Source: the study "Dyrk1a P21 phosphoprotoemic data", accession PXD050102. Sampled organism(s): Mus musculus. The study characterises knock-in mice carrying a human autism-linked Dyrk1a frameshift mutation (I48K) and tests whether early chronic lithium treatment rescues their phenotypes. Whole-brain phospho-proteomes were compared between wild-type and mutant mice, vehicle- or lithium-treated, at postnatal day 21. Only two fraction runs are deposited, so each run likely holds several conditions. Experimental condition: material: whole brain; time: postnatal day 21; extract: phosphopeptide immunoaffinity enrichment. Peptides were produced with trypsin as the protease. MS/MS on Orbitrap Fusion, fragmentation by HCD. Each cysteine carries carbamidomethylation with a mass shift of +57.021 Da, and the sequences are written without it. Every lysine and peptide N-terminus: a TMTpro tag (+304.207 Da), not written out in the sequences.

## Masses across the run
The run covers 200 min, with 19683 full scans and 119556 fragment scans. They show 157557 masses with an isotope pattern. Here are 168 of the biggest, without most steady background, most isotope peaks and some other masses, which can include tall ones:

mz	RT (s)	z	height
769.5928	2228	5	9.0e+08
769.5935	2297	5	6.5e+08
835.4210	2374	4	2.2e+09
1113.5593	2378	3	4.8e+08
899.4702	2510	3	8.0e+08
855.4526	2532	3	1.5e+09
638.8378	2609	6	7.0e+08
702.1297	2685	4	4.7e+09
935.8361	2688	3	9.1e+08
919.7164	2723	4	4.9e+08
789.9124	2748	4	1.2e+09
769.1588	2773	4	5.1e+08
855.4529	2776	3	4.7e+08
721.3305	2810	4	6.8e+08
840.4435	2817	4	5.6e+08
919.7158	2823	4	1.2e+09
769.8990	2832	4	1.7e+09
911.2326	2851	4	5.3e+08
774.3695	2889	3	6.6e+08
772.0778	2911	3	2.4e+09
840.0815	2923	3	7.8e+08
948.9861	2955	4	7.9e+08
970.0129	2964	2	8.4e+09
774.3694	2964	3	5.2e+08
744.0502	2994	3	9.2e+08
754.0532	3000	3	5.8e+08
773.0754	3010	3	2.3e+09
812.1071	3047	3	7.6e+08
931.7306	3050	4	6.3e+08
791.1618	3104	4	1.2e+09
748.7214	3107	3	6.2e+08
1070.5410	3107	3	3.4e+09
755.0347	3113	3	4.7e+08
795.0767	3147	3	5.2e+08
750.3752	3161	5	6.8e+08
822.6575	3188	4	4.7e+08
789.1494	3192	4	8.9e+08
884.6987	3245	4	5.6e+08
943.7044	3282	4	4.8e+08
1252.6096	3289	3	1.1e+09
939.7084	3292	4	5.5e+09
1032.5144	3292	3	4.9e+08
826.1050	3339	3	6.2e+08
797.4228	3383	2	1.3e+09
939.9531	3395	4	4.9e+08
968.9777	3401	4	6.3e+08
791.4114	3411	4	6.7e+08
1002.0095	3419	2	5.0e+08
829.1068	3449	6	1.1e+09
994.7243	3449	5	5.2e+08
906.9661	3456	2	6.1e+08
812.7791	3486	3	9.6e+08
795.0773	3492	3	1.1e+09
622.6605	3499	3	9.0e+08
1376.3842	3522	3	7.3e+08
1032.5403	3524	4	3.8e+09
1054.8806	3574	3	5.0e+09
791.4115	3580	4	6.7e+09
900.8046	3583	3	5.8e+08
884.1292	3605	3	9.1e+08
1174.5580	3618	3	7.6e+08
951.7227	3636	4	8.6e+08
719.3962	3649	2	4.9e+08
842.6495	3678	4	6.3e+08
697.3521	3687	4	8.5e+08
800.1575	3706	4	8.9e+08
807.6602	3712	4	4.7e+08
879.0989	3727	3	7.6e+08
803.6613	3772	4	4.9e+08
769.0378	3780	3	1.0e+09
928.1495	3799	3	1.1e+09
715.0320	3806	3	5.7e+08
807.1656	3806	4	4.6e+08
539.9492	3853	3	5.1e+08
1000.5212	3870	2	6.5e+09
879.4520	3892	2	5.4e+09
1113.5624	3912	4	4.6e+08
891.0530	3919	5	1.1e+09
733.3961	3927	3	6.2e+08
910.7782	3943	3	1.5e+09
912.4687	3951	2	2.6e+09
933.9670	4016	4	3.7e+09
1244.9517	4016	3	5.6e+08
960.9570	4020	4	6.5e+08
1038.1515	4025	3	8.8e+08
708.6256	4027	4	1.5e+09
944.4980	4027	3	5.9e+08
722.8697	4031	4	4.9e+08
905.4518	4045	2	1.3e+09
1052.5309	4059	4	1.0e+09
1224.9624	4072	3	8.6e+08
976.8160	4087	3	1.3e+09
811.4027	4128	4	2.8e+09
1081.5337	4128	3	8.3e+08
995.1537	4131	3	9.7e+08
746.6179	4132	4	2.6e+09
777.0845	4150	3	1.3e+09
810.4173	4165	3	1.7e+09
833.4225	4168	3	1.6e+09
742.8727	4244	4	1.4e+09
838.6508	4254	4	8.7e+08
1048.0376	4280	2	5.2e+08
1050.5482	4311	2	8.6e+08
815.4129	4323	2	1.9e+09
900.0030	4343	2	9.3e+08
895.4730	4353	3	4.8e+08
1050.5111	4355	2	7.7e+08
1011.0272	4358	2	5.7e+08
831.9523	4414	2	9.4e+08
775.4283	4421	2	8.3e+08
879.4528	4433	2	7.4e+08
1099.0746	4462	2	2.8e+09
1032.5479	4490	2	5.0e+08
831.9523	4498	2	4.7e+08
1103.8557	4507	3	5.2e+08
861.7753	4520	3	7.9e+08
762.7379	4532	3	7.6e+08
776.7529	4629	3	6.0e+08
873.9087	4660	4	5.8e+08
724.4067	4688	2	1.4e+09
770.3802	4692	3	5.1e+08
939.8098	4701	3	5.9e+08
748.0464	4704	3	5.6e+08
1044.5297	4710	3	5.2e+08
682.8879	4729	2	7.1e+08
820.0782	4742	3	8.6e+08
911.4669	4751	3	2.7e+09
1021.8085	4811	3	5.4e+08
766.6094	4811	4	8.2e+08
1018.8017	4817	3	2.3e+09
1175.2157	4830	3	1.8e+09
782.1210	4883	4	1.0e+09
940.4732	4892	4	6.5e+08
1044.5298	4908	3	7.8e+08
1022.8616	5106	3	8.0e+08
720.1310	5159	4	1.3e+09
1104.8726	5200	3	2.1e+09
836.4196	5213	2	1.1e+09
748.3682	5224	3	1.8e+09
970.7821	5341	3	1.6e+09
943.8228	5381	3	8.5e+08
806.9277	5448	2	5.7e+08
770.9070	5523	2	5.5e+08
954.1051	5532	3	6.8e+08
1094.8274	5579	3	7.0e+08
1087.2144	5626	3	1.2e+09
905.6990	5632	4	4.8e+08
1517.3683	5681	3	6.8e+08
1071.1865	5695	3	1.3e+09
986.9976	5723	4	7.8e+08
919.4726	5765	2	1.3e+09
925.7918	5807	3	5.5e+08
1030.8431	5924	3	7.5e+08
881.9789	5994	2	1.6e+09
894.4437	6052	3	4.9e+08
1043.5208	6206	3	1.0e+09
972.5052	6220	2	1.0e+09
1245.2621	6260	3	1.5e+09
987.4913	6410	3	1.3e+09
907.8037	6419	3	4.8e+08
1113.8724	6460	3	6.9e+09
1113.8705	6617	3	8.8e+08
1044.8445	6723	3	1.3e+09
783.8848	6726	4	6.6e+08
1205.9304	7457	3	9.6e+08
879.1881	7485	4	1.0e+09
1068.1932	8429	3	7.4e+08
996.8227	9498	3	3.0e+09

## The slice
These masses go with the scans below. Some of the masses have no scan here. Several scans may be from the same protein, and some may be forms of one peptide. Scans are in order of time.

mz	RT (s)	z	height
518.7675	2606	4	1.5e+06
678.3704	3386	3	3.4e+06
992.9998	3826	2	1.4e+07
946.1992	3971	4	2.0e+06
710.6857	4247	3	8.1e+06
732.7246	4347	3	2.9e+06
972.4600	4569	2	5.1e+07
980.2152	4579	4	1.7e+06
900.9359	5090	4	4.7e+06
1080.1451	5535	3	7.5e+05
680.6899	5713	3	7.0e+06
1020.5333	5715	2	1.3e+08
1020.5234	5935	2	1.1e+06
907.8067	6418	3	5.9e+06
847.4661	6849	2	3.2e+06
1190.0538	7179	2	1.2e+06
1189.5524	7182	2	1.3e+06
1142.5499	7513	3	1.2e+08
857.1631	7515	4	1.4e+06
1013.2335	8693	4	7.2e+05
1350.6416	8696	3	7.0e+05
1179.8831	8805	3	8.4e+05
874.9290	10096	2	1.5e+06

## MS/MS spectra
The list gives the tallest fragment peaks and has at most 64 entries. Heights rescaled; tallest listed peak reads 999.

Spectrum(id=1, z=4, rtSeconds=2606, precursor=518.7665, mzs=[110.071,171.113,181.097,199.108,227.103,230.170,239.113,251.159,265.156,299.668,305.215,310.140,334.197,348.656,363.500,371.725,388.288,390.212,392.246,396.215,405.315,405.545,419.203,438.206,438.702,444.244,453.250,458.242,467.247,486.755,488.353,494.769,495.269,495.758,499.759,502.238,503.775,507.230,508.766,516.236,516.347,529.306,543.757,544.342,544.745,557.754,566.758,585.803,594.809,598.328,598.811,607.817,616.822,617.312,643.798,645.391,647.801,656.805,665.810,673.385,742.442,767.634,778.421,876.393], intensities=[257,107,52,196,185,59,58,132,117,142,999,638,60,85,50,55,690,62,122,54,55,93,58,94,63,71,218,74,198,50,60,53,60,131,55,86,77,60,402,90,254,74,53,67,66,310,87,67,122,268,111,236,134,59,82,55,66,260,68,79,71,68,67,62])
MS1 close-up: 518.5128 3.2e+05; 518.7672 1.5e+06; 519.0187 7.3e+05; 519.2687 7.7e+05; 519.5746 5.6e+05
Identified fragments:
m/z 544.342: y5+
m/z 673.385: y6+ +E
m/z 665.810: y10++
m/z 392.246: b1+ +S
m/z 742.442: b4+ +GRH
m/z 371.725: b4++
m/z 656.805: y10-H2O++
m/z 110.071: immonium H
Rank 1: SGRHY(+79.97)WEVEVGGRR (high, 90%)

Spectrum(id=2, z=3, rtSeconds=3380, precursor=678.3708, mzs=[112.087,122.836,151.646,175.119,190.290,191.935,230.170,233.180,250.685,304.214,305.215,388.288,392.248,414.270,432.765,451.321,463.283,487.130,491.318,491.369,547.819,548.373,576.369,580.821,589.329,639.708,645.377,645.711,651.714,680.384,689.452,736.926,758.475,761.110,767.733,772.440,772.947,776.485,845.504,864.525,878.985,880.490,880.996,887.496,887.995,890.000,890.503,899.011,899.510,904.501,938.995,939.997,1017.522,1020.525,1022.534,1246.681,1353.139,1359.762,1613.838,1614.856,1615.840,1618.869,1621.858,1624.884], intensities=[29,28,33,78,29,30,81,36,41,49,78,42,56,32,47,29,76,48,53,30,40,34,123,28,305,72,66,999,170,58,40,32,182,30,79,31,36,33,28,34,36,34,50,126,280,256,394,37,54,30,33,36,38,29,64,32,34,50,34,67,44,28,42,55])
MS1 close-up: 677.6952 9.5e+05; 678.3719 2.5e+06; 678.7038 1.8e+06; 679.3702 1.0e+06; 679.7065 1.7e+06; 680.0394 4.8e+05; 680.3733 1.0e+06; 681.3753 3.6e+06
Identified fragments:
m/z 175.119: y1+ +R
m/z 304.214: y2++ +K
m/z 864.525: y4+ +QE
m/z 432.765: y4++
m/z 589.329: y7++ +PSE
m/z 392.248: b1+ +S
m/z 463.283: b2+ +A
m/z 576.369: b3+ +L
m/z 689.452: b4+ +L
m/z 580.821: y7-NH3++
m/z 1246.681: y8-H3PO4+
m/z 1359.762: y9-H3PO4+
m/z 680.384: y9-H3PO4++
m/z 736.926: y10-H3PO4++
m/z 772.440: y11-H3PO4++
m/z 758.475: b5-H3PO4+
m/z 1022.534: b7-H2O+
m/z 548.373: a3+
m/z 645.711: prec-H3PO4+++
m/z 112.087: immonium R-NH3
m/z 305.215: cleaved tag
m/z 772.947: y11-H3PO4++ M+1
Rank 1: SALLS(+79.97)PSEQEKR (high, 95%)

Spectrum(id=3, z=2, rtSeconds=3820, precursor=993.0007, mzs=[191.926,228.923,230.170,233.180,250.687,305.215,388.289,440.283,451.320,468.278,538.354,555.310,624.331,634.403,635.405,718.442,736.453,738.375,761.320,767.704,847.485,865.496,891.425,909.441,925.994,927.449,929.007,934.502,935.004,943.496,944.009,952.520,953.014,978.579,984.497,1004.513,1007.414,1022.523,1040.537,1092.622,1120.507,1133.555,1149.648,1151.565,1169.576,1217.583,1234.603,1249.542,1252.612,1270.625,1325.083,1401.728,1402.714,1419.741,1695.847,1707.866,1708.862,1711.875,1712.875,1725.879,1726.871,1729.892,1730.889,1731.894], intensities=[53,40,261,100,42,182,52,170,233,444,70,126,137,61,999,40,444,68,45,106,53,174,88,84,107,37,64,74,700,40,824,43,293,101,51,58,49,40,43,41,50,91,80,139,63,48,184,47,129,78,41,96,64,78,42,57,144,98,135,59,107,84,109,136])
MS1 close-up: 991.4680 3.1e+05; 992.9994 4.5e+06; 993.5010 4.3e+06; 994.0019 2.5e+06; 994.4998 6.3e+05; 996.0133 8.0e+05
Identified fragments:
m/z 451.320: y1+ +K
m/z 538.354: y2+ +S
m/z 635.405: y3+ +P
m/z 736.453: y4+ +T
m/z 865.496: y5+ +E
m/z 978.579: y6+ +L
m/z 1092.622: y7+ +N
m/z 1149.648: y8+ +G
m/z 468.278: b1+ +Y
m/z 555.310: b2+ +S
m/z 1007.414: b6+
m/z 1120.507: b7+ +L
m/z 1249.542: b8+ +E
m/z 718.442: y4-H2O+
m/z 847.485: y5-H2O+
m/z 1419.741: y11-H3PO4+
m/z 624.331: b3-H3PO4+
m/z 738.375: b4-H3PO4+
m/z 909.441: b6-H3PO4+
m/z 1022.523: b7-H3PO4+
m/z 1151.565: b8-H3PO4+
m/z 1252.612: b9-H3PO4+
m/z 440.283: a1+
m/z 944.009: prec-H3PO4++
m/z 305.215: cleaved tag
Rank 1: YSS(+79.97)NGNLETPSK (very high, 99%)

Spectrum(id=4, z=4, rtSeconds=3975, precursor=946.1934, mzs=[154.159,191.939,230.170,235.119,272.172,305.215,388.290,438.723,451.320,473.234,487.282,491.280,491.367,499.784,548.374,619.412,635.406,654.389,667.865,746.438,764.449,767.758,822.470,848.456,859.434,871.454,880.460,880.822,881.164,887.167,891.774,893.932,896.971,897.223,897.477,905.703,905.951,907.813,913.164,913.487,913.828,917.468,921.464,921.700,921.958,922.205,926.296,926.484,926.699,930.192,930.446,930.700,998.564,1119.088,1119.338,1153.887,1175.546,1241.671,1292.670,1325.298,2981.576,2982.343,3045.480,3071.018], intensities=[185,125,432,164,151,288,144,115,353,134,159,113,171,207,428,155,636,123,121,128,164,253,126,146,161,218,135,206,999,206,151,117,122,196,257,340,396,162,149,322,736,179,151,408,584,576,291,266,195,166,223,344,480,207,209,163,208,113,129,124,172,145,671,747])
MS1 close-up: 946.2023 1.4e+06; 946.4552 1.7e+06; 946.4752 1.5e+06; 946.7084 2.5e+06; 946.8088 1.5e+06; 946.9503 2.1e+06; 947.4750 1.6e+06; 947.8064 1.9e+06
Identified fragments:
m/z 451.320: y1+ +K
m/z 848.456: y4+ +SYM(+15.99)
m/z 473.234: y5-H2O++
m/z 893.932: b10-H3PO4++
m/z 921.700: prec-H3PO4++++
m/z 930.192: prec-CH4SO++++
m/z 305.215: cleaved tag
m/z 921.958: prec-H3PO4++++ M+1
m/z 922.205: prec-H3PO4++++ M+2
m/z 930.446: prec-CH4SO++++ M+1
m/z 930.700: prec-CH4SO++++ M+2
Rank 1: MT(+79.97)MEEEDKDSEEEKDDSYM(+15.99)K (low, 45%); alternatively MTMEEEDKDS(+79.97)EEEKDDSYM(+15.99)K (very low, 15%); alternatively something else (low, 40%)
The site of the modification is ambiguous.

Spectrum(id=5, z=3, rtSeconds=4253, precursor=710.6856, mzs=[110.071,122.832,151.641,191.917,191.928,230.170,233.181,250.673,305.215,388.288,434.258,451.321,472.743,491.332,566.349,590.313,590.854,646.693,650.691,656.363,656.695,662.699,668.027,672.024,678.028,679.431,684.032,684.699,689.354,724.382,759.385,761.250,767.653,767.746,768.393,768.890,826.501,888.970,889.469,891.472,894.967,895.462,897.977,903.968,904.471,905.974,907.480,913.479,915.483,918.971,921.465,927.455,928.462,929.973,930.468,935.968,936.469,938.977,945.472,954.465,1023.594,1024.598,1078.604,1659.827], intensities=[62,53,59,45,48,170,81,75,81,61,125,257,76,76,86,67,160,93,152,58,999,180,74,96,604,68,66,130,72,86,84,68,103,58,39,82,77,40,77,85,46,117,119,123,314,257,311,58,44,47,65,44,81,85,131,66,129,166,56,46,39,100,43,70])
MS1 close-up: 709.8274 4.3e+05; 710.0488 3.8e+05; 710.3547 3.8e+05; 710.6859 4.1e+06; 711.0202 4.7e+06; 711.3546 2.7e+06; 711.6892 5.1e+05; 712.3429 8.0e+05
Identified fragments:
m/z 451.321: y1+ +K
m/z 566.349: y2+ +D
m/z 679.431: y3+ +L
m/z 826.501: y4+ +F
m/z 1024.598: y6+ +PT
m/z 590.854: y7++ +R
m/z 434.258: b1+ +E
m/z 590.313: b3-H3PO4+
m/z 678.028: prec-H3PO4+++
m/z 689.354: prec-CH4SO+++
m/z 305.215: cleaved tag
Rank 1: ES(+79.97)SM(+15.99)DRPTFLDK (low, 50%); alternatively ESS(+79.97)M(+15.99)DRPTFLDK (low, 50%)
The site of the modification is ambiguous.

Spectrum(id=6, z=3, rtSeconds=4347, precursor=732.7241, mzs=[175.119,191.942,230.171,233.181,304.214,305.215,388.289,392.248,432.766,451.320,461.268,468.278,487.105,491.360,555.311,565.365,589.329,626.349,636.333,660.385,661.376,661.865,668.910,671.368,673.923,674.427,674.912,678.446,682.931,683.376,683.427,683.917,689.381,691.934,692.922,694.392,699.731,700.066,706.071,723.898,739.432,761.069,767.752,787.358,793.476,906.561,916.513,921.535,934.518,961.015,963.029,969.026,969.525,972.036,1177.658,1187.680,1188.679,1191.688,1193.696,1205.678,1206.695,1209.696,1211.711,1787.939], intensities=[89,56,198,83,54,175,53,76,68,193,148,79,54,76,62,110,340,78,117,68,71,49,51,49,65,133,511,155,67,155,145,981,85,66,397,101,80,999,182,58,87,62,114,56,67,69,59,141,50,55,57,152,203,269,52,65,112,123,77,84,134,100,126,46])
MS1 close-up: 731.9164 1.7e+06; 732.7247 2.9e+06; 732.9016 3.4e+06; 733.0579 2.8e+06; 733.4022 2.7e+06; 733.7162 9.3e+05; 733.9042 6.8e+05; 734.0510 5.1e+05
Relative to scan 2, this peptide measures about 163.06 Da heavier. The peaks in common include that scan's y1+, y2++, y4++ and y7++. Moved by the same mass: scan 2's b1+ to 555.311 (b2+ here), b2+ to 626.349 (b3+ here), b3+ to 739.432 (b4+ here).
Identified fragments:
m/z 175.119: y1+ +R
m/z 304.214: y2++ +K
m/z 432.766: y4++ +QE
m/z 1177.658: y7+ +PSE
m/z 589.329: y7++
m/z 468.278: b1+ +Y
m/z 555.311: b2+ +S
m/z 626.349: b3+ +A
m/z 739.432: b4+ +L
m/z 921.535: b6-H3PO4+
m/z 700.066: prec-H3PO4+++
m/z 305.215: cleaved tag
Rank 1: YSALLS(+79.97)PSEQEKR (very high, 99%)

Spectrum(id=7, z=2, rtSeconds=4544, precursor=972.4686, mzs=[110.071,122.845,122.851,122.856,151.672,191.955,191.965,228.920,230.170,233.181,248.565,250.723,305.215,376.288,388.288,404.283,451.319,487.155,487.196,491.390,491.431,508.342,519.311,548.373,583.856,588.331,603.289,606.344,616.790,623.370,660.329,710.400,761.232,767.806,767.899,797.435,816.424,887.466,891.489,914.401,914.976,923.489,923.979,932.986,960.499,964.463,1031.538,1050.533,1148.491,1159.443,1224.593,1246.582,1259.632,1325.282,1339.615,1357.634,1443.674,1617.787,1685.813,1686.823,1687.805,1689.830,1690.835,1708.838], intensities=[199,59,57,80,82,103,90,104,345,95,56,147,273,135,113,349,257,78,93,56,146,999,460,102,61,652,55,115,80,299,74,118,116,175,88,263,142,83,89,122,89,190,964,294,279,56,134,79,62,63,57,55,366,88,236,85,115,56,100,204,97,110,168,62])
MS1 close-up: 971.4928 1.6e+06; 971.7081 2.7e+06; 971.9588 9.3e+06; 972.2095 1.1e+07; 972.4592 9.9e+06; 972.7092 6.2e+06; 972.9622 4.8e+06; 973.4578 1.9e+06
Identified fragments:
m/z 451.319: y1+ +K
m/z 508.342: y2+ +G
m/z 404.283: b1+ +V
m/z 519.311: b2+ +D
m/z 914.401: b5+ +S(+79.97)PM
m/z 1148.491: b7+ +AY
m/z 588.331: b3-H3PO4+
m/z 816.424: b5-H3PO4+
m/z 887.466: b6-H3PO4+
m/z 1050.533: b7-H3PO4+
m/z 1224.593: b9-H3PO4+
m/z 376.288: a1+
m/z 923.489: prec-H3PO4++
m/z 305.215: cleaved tag
Rank 1: VDS(+79.97)PMAYSSNGK (high, 90%)

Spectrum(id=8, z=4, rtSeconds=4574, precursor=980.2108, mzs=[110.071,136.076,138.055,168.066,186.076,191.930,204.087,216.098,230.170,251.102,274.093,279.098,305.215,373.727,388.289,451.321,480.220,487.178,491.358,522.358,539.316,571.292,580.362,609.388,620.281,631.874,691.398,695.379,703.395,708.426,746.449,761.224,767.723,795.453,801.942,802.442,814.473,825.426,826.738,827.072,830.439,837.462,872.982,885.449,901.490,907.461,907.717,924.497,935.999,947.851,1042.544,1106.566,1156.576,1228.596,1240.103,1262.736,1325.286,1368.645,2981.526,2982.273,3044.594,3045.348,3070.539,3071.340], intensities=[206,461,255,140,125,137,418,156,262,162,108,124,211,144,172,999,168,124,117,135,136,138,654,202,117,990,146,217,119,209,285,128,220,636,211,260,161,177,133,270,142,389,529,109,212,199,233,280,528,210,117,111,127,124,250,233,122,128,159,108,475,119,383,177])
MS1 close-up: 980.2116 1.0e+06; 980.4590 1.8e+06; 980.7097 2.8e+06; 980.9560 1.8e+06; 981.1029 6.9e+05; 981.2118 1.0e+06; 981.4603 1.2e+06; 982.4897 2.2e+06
Identified fragments:
m/z 451.321: y1+ +K
m/z 522.358: y2+ +A
m/z 609.388: y3+ +S
m/z 746.449: y4+ +H
m/z 373.727: y4++
m/z 826.738: y21+++
m/z 695.379: b4-H3PO4+
m/z 480.220: b6-H3PO4++
m/z 110.071: immonium H
m/z 305.215: cleaved tag
m/z 827.072: y21+++ M+1
Rank 1: SPHS(+79.97)PS(+79.97)PIATPPSQSSSCSDAPMLSTVHSAK isolated at M+1 (low, 40%); alternatively S(+79.97)PHSPS(+79.97)PIATPPSQSSSCSDAPMLSTVHSAK isolated at M+1 (very low, 10%); alternatively SPHS(+79.97)PS(+79.97)PIATPPSQ(+0.98)SSSCSDAPMLSTVHSAK (very low, 5%); alternatively something else (low, 45%)

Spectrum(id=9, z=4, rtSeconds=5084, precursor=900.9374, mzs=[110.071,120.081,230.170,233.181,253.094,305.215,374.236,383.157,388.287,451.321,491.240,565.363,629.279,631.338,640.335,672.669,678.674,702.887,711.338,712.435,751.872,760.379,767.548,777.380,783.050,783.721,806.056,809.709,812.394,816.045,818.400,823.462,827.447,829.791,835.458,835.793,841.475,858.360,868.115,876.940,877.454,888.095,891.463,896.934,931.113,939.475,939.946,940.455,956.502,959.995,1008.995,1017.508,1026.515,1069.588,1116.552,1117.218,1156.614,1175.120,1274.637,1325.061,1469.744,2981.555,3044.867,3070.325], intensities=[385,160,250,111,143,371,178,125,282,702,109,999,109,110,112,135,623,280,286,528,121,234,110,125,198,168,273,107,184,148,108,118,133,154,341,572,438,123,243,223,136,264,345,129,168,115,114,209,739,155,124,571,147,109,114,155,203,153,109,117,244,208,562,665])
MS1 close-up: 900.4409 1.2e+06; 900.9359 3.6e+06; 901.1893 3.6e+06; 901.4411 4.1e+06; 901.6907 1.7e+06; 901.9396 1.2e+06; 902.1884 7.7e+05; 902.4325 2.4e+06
Identified fragments:
m/z 451.321: y1+ +K
m/z 565.363: y2+ +N
m/z 712.435: y3+ +F
m/z 841.475: y4+ +E
m/z 956.502: y5+ +D
m/z 1069.588: y6+ +I
m/z 1156.614: y7+ +S
m/z 1469.744: y10+ +PSE
m/z 858.360: b4+
m/z 751.872: b7++ +PKD
m/z 940.455: b10++ +TFE
m/z 1008.995: b11++ +H
m/z 711.338: b12+++ +D
m/z 823.462: y4-H2O+
m/z 939.475: y5-NH3+
m/z 631.338: b3-H3PO4+
m/z 760.379: b4-H3PO4+
m/z 702.887: b7-H3PO4++
m/z 891.463: b10-H3PO4++
m/z 959.995: b11-H3PO4++
m/z 1017.508: b12-H3PO4++
m/z 253.094: internal HD
m/z 629.279: internal PSESID
m/z 110.071: immonium H
m/z 120.081: immonium F
m/z 305.215: cleaved tag
Rank 1: S(+79.97)QEEPKDTFEHDPSESIDEFNK (very high, 99%)

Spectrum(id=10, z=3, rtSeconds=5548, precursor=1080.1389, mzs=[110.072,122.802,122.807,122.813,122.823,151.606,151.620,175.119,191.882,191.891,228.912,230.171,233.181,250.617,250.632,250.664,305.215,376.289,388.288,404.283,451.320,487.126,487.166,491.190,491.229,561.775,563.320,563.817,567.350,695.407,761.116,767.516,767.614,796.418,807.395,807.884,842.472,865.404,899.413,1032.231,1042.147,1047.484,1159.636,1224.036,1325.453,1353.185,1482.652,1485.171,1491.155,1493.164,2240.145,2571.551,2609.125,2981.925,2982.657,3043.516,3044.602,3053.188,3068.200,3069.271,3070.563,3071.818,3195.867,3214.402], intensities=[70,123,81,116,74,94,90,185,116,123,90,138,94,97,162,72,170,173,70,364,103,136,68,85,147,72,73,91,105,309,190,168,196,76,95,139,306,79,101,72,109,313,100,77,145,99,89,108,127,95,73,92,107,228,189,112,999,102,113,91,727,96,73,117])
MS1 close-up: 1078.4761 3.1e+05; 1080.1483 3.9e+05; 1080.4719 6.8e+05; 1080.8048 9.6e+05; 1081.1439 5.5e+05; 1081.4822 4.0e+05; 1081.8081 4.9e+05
Identified fragments: -
Rank 1: no confident match

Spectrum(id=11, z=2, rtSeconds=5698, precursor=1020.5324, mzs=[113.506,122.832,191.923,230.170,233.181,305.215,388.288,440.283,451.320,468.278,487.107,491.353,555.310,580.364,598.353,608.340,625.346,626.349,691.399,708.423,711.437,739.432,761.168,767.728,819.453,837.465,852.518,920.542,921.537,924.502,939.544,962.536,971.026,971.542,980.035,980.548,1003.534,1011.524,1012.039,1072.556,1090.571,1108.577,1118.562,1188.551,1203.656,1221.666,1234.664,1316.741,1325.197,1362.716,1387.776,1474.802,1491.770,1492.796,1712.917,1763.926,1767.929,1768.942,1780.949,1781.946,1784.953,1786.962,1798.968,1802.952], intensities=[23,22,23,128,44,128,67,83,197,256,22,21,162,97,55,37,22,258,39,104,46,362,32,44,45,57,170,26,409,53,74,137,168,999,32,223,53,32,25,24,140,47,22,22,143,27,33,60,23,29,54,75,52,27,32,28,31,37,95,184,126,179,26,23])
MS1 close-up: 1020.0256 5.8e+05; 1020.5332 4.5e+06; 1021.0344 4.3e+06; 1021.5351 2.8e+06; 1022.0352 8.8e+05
Relative to scan 6, this peptide measures about 156.10 Da lighter. Recurring here: that scan's b1+, b2+, b3+ and b4+.
Identified fragments:
m/z 451.320: y1+ +K
m/z 580.364: y2+ +E
m/z 708.423: y3+ +Q
m/z 837.465: y4+ +E
m/z 1188.551: y7+ +SPS(+79.97)
m/z 468.278: b1+ +Y
m/z 555.310: b2+ +S
m/z 626.349: b3+ +A
m/z 739.432: b4+ +L
m/z 852.518: b5+ +L
m/z 939.544: b6+ +S
m/z 691.399: y3-NH3+
m/z 819.453: y4-H2O+
m/z 1003.534: y6-H3PO4+
m/z 1090.571: y7-H3PO4+
m/z 1203.656: y8-H3PO4+
m/z 1316.741: y9-H3PO4+
m/z 1387.776: y10-H3PO4+
m/z 1474.802: y11-H3PO4+
m/z 608.340: b3-H2O+
m/z 921.537: b6-H2O+
m/z 1234.664: b9-H3PO4+
m/z 1362.716: b10-H3PO4+
m/z 1491.770: b11-H3PO4+
m/z 440.283: a1+
m/z 598.353: a3+
m/z 711.437: a4+
m/z 971.542: prec-H3PO4++
m/z 1011.524: prec-H2O++
m/z 305.215: cleaved tag
Rank 1: YSALLSPS(+79.97)EQEK (low, 55%); alternatively YSALLS(+79.97)PSEQEK (low, 45%)
The site of the modification is ambiguous.

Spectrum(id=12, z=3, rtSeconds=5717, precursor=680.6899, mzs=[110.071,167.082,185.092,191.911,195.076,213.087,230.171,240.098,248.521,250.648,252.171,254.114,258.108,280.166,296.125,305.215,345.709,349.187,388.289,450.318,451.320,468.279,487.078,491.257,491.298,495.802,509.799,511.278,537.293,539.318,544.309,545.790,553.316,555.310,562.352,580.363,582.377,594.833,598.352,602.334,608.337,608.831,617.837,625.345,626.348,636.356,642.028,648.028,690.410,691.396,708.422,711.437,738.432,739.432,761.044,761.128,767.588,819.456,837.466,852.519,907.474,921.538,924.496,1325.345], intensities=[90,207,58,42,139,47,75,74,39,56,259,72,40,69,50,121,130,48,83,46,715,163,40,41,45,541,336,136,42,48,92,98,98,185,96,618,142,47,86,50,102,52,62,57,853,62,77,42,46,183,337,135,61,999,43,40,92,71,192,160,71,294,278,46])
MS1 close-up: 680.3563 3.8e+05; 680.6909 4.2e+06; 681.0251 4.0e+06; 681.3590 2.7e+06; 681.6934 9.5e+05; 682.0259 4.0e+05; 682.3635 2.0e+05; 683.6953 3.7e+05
Compared with scan 6, this peptide measures about 156.10 Da lighter. The peaks in common include scan 6's b1+, b2+, b3+ and b4+. Shifted by that mass, divided by the ion's charge: that scan's y7++ to 511.278 (y6++ here).
Identified fragments:
m/z 451.320: y1+ +K
m/z 580.363: y2+ +E
m/z 708.422: y3+ +Q
m/z 837.466: y4+ +E
m/z 924.496: y5+ +S
m/z 511.278: y6++ +P
m/z 468.279: b1+ +Y
m/z 555.310: b2+ +S
m/z 626.348: b3+ +A
m/z 739.432: b4+ +L
m/z 852.519: b5+ +L
m/z 562.352: y2-H2O+
m/z 690.410: y3-H2O+
m/z 691.396: y3-NH3+
m/z 345.709: y3-H2O++
m/z 819.456: y4-H2O+
m/z 907.474: y5-NH3+
m/z 545.790: y7-H3PO4++
m/z 602.334: y8-H3PO4++
m/z 608.337: b3-H2O+
m/z 921.538: b6-H3PO4+
m/z 598.352: a3+
m/z 711.437: a4+
m/z 648.028: prec-H3PO4+++
m/z 167.082: internal PS-H2O
m/z 185.092: internal PS
m/z 240.098: internal EQ-H2O
m/z 258.108: internal EQ
m/z 305.215: cleaved tag
Rank 1: YSALLS(+79.97)PSEQEK (very high, 99%)

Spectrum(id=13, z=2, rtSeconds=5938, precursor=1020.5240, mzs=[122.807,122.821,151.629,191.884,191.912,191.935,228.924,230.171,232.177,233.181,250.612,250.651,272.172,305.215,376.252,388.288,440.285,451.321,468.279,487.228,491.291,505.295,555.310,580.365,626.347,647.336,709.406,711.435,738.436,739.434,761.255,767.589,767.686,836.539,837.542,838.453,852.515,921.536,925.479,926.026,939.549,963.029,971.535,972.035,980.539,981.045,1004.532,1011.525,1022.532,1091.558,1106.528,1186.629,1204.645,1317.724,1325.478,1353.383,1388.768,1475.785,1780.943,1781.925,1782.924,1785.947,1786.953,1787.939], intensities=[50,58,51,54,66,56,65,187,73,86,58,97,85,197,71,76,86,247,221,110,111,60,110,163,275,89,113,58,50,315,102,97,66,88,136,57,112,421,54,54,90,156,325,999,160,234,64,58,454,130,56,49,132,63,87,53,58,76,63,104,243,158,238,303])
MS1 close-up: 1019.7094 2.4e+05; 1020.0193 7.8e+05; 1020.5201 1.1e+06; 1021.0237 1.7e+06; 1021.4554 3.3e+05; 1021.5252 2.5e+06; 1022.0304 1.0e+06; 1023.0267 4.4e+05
The same neutral mass as scan 12, in a different charge state, but 4 min later. A modification may sit on another residue here, which would move the fragments between the two sites. Recurring here: scan 12's b1+, b2+, b3+, b4+, b5+, y1+ and y2+.
Identified fragments:
m/z 451.321: y1+ +K
m/z 580.365: y2+ +E
m/z 468.279: b1+ +Y
m/z 555.310: b2+ +S
m/z 626.347: b3+ +A
m/z 739.434: b4+ +L
m/z 852.515: b5+ +L
m/z 939.549: b6+ +S
m/z 921.536: b6-H2O+
m/z 440.285: a1+
m/z 711.435: a4+
m/z 1011.525: prec-H2O++
m/z 305.215: cleaved tag
Rank 1: YSALLSPS(+79.97)EQEK (low, 55%); alternatively YSALLS(+79.97)PSEQEK (very low, 35%)
The site of the modification is ambiguous.

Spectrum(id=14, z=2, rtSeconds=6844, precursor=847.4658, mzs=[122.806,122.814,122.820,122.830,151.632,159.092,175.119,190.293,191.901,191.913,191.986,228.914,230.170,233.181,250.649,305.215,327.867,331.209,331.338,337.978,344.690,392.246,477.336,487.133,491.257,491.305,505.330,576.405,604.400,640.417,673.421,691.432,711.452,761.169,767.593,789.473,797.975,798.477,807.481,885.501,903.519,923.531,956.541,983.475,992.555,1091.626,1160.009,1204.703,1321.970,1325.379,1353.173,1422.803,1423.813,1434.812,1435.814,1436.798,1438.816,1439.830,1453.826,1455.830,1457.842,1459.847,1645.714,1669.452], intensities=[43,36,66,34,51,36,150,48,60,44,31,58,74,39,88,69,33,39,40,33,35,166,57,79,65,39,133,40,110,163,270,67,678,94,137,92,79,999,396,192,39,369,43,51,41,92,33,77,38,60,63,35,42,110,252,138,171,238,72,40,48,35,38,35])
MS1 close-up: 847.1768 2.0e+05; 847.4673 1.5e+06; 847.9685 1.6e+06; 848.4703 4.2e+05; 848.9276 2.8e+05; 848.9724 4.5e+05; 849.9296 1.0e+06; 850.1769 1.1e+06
Identified fragments:
m/z 175.119: y1+ +R
m/z 331.209: y3+ +GV
m/z 640.417: y6+ +PLV
m/z 711.452: y7+ +A
m/z 923.531: y9+ +PD
m/z 392.246: b1+ +S
m/z 505.330: b2+ +L
m/z 604.400: b3+ +V
m/z 983.475: b6+ +S(+79.97)PD
m/z 992.555: y10-H3PO4+
m/z 1091.626: y11-H3PO4+
m/z 1204.703: y12-H3PO4+
m/z 673.421: b4-H3PO4+
m/z 885.501: b6-H3PO4+
m/z 956.541: b7-H3PO4+
m/z 477.336: a2+
m/z 576.405: a3+
m/z 798.477: prec-H3PO4++
m/z 305.215: cleaved tag
Rank 1: SLVS(+79.97)PDAPLVGVR (very high, 99%)

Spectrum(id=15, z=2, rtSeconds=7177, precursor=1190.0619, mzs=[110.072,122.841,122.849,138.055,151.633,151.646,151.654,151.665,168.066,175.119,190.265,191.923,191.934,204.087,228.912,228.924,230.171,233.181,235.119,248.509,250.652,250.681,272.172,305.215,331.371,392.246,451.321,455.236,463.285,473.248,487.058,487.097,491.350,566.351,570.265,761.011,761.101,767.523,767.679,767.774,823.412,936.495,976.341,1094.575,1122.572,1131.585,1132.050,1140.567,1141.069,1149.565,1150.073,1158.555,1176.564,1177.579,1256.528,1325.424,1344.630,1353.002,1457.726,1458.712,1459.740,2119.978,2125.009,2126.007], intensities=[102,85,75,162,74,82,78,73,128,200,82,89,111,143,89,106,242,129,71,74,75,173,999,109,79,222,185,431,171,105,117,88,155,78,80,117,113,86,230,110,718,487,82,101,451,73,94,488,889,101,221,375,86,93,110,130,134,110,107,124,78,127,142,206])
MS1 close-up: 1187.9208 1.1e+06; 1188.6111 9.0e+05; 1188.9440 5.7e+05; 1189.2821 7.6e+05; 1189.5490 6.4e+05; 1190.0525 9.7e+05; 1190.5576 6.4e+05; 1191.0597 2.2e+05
Identified fragments:
m/z 175.119: y1+ +R
m/z 272.172: y2+ +P
m/z 1256.528: y11+
m/z 392.246: b1+ +S
m/z 463.285: b2+ +A
m/z 823.412: b6+
m/z 936.495: b7+ +I
m/z 1122.572: b8+ +W
m/z 455.236: y4-H3PO4+
m/z 570.265: y5-H3PO4+
m/z 1158.555: y11-H3PO4+
m/z 1344.630: y12-H3PO4+
m/z 1457.726: y13-H3PO4+
m/z 1094.575: a8+
m/z 1140.567: prec-H3PO4++
m/z 305.215: cleaved tag
m/z 1141.069: prec-H3PO4++ M+1
Rank 1: SATSGDIWPGLSAYDNS(+79.97)PR isolated at M+1 (high, 95%)

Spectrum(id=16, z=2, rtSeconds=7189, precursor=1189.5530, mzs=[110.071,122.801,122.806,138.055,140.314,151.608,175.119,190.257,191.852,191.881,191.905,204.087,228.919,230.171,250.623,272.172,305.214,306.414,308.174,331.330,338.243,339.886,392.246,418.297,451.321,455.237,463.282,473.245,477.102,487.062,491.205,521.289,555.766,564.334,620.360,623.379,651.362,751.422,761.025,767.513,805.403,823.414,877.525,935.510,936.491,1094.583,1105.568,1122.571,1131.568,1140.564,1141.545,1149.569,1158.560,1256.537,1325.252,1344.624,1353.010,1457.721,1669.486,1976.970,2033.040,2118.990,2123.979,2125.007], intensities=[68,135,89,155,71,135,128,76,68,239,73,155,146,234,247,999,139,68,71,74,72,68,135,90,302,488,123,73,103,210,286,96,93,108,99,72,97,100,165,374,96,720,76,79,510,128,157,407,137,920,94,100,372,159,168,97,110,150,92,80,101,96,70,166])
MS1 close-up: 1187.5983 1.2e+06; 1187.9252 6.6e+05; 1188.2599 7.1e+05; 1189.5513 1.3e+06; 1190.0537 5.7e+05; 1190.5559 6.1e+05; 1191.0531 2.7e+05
Identified fragments:
m/z 175.119: y1+ +R
m/z 272.172: y2+ +P
m/z 1256.537: y11+
m/z 392.246: b1+ +S
m/z 463.282: b2+ +A
m/z 564.334: b3+ +T
m/z 651.362: b4+ +S
m/z 823.414: b6+ +GD
m/z 936.491: b7+ +I
m/z 1122.571: b8+ +W
m/z 455.237: y4-H3PO4+
m/z 1158.560: y11-H3PO4+
m/z 1344.624: y12-H3PO4+
m/z 1457.721: y13-H3PO4+
m/z 805.403: b6-H2O+
m/z 1094.583: a8+
m/z 1140.564: prec-H3PO4++
m/z 305.214: cleaved tag
Rank 1: SATSGDIWPGLSAYDNS(+79.97)PR (high, 95%)

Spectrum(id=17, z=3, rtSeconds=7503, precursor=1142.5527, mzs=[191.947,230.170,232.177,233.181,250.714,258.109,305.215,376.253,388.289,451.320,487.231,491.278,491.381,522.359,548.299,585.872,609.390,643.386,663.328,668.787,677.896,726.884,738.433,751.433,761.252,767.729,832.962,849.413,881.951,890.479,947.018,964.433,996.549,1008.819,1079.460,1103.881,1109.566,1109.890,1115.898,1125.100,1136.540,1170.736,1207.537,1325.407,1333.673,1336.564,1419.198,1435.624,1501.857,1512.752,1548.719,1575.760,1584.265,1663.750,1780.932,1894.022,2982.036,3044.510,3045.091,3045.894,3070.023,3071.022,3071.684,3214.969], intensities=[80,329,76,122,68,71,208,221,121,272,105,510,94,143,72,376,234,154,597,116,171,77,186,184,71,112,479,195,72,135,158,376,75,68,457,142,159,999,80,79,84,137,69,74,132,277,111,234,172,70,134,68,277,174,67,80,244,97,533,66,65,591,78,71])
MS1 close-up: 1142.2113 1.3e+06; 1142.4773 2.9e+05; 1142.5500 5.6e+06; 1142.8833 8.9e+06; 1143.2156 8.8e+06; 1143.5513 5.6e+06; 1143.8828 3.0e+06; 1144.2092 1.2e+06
Identified fragments:
m/z 451.320: y1+ +K
m/z 522.359: y2+ +A
m/z 609.390: y3+ +S
m/z 738.433: y4+ +E
m/z 1170.736: y5+ +K
m/z 585.872: y5++
m/z 643.386: y6++ +D
m/z 726.884: y7++ +S(+79.97)
m/z 881.951: y9++ +YF
m/z 376.253: b1+ +A
m/z 491.278: b2+ +D
m/z 548.299: b3+ +G
m/z 663.328: b4+ +D
m/z 849.413: b5+ +W
m/z 964.433: b6+ +D
m/z 1079.460: b7+ +D
m/z 1336.564: b9+ +QE
m/z 1435.624: b10+ +V
m/z 1548.719: b11+ +L
m/z 1663.750: b12+ +D
m/z 677.896: y7-H3PO4++
m/z 1501.857: y8-H3PO4+
m/z 751.433: y8-H3PO4++
m/z 832.962: y9-H3PO4++
m/z 890.479: y10-H3PO4++
m/z 947.018: y11-H3PO4++
m/z 996.549: y12-H3PO4++
m/z 1125.100: y14-H3PO4++
m/z 1419.198: y19-H3PO4++
m/z 1109.890: prec-H3PO4+++
m/z 1136.540: prec-H2O+++
m/z 258.109: internal QE
m/z 305.215: cleaved tag
Rank 1: ADGDWDDQEVLDYFS(+79.97)DKESAK (very high, 99%)

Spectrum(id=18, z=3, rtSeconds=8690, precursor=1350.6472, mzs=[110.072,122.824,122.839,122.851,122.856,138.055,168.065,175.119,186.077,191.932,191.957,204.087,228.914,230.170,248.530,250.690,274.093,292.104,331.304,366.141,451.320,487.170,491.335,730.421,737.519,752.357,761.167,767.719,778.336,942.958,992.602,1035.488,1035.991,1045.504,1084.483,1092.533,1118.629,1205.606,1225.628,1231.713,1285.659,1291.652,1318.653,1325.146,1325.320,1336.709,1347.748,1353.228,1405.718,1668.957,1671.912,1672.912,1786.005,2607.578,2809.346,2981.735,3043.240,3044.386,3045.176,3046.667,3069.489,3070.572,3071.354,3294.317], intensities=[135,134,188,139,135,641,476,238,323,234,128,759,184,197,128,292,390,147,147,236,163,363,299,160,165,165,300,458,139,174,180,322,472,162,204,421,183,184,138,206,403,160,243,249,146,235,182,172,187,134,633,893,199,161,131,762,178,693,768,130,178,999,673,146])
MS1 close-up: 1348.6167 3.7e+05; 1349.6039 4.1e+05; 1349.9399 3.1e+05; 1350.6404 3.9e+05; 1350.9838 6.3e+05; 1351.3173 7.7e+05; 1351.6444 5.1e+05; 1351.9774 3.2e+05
Identified fragments:
m/z 175.119: y1+ +R
m/z 730.421: y6+
m/z 1118.629: y9+ +FQL
m/z 1231.713: y10+ +L
m/z 1671.912: y14+
m/z 737.519: b1+ +K
m/z 1205.606: b5+
m/z 992.602: b4-H3PO4+
m/z 1336.709: b8-H3PO4+
m/z 752.357: b9-H3PO4++
m/z 1084.483: b15-H3PO4++
m/z 110.072: immonium H
m/z 1672.912: y14+ M+1
Rank 1: KAS(+79.97)DDGGDS(+79.97)PEHDADIPEVDLFQLQVNTLR (high, 90%)

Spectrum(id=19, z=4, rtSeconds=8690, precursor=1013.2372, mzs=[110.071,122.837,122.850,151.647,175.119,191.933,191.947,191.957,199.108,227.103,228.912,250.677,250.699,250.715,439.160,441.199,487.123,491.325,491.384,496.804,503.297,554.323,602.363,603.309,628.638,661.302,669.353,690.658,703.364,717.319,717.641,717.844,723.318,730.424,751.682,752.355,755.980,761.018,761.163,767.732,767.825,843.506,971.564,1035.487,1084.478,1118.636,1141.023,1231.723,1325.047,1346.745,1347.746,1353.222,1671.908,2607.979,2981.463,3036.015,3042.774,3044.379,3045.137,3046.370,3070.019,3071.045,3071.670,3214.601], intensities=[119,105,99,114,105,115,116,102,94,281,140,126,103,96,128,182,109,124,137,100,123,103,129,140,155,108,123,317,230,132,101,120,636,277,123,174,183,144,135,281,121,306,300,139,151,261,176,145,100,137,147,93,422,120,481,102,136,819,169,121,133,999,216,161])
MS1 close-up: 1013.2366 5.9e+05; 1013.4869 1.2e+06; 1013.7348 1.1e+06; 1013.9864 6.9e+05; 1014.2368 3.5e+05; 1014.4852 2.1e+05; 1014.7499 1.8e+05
The same neutral mass as scan 18, in a different charge state and at about the same time. Recurring here: scan 18's y1+, y6+, y9+, y10+ and y14+.
Identified fragments:
m/z 175.119: y1+ +R
m/z 503.297: y4+ +NTL
m/z 602.363: y5+ +V
m/z 730.424: y6+ +Q
m/z 843.506: y7+ +L
m/z 971.564: y8+ +Q
m/z 1118.636: y9+ +F
m/z 1231.723: y10+ +L
m/z 1346.745: y11+ +D
m/z 1671.908: y14+ +PEV
m/z 603.309: b5++
m/z 717.844: b8++ +GGD
m/z 717.641: b14+++
m/z 755.980: b15+++ +D
m/z 496.804: b4-H3PO4++
m/z 554.323: b5-H3PO4++
m/z 752.355: b9-H3PO4++
m/z 1084.478: b15-H3PO4++
m/z 1141.023: b16-H3PO4++
m/z 439.160: internal HDAD
m/z 441.199: internal PEVD
m/z 110.071: immonium H
m/z 1347.746: y11+ M+1
Rank 1: KAS(+79.97)DDGGDS(+79.97)PEHDADIPEVDLFQLQVNTLR (very high, 99%)

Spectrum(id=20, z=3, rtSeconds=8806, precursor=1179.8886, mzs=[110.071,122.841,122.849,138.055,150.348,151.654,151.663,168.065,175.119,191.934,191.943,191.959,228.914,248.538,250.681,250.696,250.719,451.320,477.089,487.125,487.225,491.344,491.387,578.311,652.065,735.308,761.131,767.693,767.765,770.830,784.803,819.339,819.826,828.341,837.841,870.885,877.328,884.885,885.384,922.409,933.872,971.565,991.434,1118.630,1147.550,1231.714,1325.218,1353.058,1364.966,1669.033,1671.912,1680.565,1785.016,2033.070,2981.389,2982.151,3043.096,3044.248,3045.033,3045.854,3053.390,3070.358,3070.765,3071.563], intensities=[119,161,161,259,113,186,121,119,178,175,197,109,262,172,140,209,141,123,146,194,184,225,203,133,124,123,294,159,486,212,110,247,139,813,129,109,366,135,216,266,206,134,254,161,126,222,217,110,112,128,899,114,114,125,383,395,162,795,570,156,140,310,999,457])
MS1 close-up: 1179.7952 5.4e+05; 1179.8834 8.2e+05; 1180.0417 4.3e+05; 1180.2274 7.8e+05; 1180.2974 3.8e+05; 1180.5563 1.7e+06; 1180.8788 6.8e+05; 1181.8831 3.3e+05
Against scan 19, this peptide measures about 512.28 Da lighter. Recurring here: scan 19's y1+, y8+, y9+, y10+ and y14+.
Identified fragments:
m/z 175.119: y1+ +R
m/z 971.565: y8+
m/z 1118.630: y9+ +F
m/z 1231.714: y10+ +L
m/z 1671.912: y14+
m/z 578.311: b3+ +ASD
m/z 922.409: b7+
m/z 877.328: b14++
m/z 933.872: b15++ +I
m/z 991.434: b8-H3PO4+
m/z 735.308: b12-H3PO4++
m/z 770.830: b13-H3PO4++
m/z 828.341: b14-H3PO4++
m/z 884.885: b15-H3PO4++
m/z 110.071: immonium H
m/z 885.384: b15-H3PO4++ M+1
Rank 1: ASDDGGDS(+79.97)PEHDADIPEVDLFQLQVNTLR (high, 90%)

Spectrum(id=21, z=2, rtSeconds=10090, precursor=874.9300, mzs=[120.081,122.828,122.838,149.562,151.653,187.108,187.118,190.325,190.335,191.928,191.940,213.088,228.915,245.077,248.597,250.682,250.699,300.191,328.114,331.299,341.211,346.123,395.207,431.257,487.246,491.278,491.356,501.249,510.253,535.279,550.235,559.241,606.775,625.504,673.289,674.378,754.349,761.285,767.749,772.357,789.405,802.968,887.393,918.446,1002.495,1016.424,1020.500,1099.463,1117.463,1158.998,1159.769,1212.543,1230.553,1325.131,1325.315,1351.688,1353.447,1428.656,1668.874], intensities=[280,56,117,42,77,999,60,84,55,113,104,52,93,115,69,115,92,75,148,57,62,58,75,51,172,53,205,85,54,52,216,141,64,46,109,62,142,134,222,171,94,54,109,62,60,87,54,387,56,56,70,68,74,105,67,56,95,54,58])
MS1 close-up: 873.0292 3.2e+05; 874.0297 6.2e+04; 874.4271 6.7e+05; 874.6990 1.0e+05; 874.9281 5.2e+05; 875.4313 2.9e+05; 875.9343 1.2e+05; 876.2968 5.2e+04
Identified fragments:
m/z 187.108: y2+ +PA
m/z 395.207: y4+ +AH
m/z 346.123: y6++ +DT(+79.97)
m/z 1016.424: y9+ +LDP
m/z 1117.463: y10+ +T
m/z 559.241: y10++
m/z 1230.553: y11+ +L
m/z 673.289: y12++ +D
m/z 918.446: y9-H3PO4+
m/z 1099.463: y10-H2O+
m/z 510.253: y10-H3PO4++
m/z 550.235: y10-H2O++
m/z 1212.543: y11-H2O+
m/z 606.775: y11-H2O++
m/z 328.114: internal DPD
Rank 1: VDLTLDPDT(+79.97)AHPA (high, 90%); alternatively VDLT(+79.97)LDPDTAHPA (very low, 5%)
The site of the modification is ambiguous.

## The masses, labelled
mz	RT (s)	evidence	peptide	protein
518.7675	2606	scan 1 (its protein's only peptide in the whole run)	SGRHY(+79.97)WEVEVGGRR	Trim41 (rests on one peptide)
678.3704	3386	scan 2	SALLS(+79.97)PSEQEKR	Acap2
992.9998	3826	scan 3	YSS(+79.97)NGNLETPSK	Ocln
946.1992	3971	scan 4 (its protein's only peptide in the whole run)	MT(+79.97)MEEEDKDSEEEKDDSYM(+15.99)K (only a guess)	Usp16, if the peptide is right (rests on one peptide)
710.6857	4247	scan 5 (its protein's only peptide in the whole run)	ES(+79.97)SM(+15.99)DRPTFLDK (site uncertain)	Tnrc6c (rests on one peptide)
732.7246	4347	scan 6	YSALLS(+79.97)PSEQEKR	Acap2
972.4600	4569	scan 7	VDS(+79.97)PMAYSSNGK	Ocln
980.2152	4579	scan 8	SPHS(+79.97)PS(+79.97)PIATPPSQSSSCSDAPMLSTVHSAK isolated at M+1 (only a guess)	Bclaf1, if the peptide is right
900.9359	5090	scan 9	S(+79.97)QEEPKDTFEHDPSESIDEFNK	Bclaf1
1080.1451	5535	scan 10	not assigned	-
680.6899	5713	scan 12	YSALLS(+79.97)PSEQEK	Acap2
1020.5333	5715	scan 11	YSALLSPS(+79.97)EQEK (site uncertain)	Acap2
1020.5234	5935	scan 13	YSALLSPS(+79.97)EQEK (site uncertain)	Acap2
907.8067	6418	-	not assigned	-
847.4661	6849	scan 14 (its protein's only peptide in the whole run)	SLVS(+79.97)PDAPLVGVR	Irgq (rests on one peptide)
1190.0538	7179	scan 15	SATSGDIWPGLSAYDNS(+79.97)PR isolated at M+1	Bclaf1
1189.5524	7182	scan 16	SATSGDIWPGLSAYDNS(+79.97)PR	Bclaf1
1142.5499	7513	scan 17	ADGDWDDQEVLDYFS(+79.97)DKESAK	Bclaf1
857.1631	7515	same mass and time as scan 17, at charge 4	ADGDWDDQEVLDYFS(+79.97)DKESAK	Bclaf1
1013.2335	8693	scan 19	KAS(+79.97)DDGGDS(+79.97)PEHDADIPEVDLFQLQVNTLR	Sap30l
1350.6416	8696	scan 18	KAS(+79.97)DDGGDS(+79.97)PEHDADIPEVDLFQLQVNTLR	Sap30l
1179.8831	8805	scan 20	ASDDGGDS(+79.97)PEHDADIPEVDLFQLQVNTLR	Sap30l
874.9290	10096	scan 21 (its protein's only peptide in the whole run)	VDLTLDPDT(+79.97)AHPA (site uncertain)	Trim41 (rests on one peptide)

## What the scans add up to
- Scans 1 and 21: 2 peptides of E3 ubiquitin-protein ligase TRIM41 (Trim41, Q5NCC3). These scans cover residues 431-443 and 483-496 of its 630 residues.
- Scans 2, 6, 11, 12 and 13: 3 peptides of Arf-GAP with coiled-coil, ANK repeat and PH domain-containing protein 2 (Acap2, Q6ZQK5). These scans cover residues 516-528 of its 770 residues.
- Scans 3 and 7: 2 peptides of Occludin (Ocln, Q61146). These scans cover residues 317-328 and 367-378 of its 521 residues.
- Scans 9, 15, 16 and 17: 3 peptides of Bcl-2-associated transcription factor 1 (Bclaf1, Q8K019). These scans cover residues 183-223 and 369-389 of its 919 residues. Scan 8 may belong here too.
- Scans 18, 19 and 20: 2 peptides of Histone deacetylase complex subunit SAP30L (Sap30l, Q5SQF8). These scans cover residues 90-119 of its 182 residues.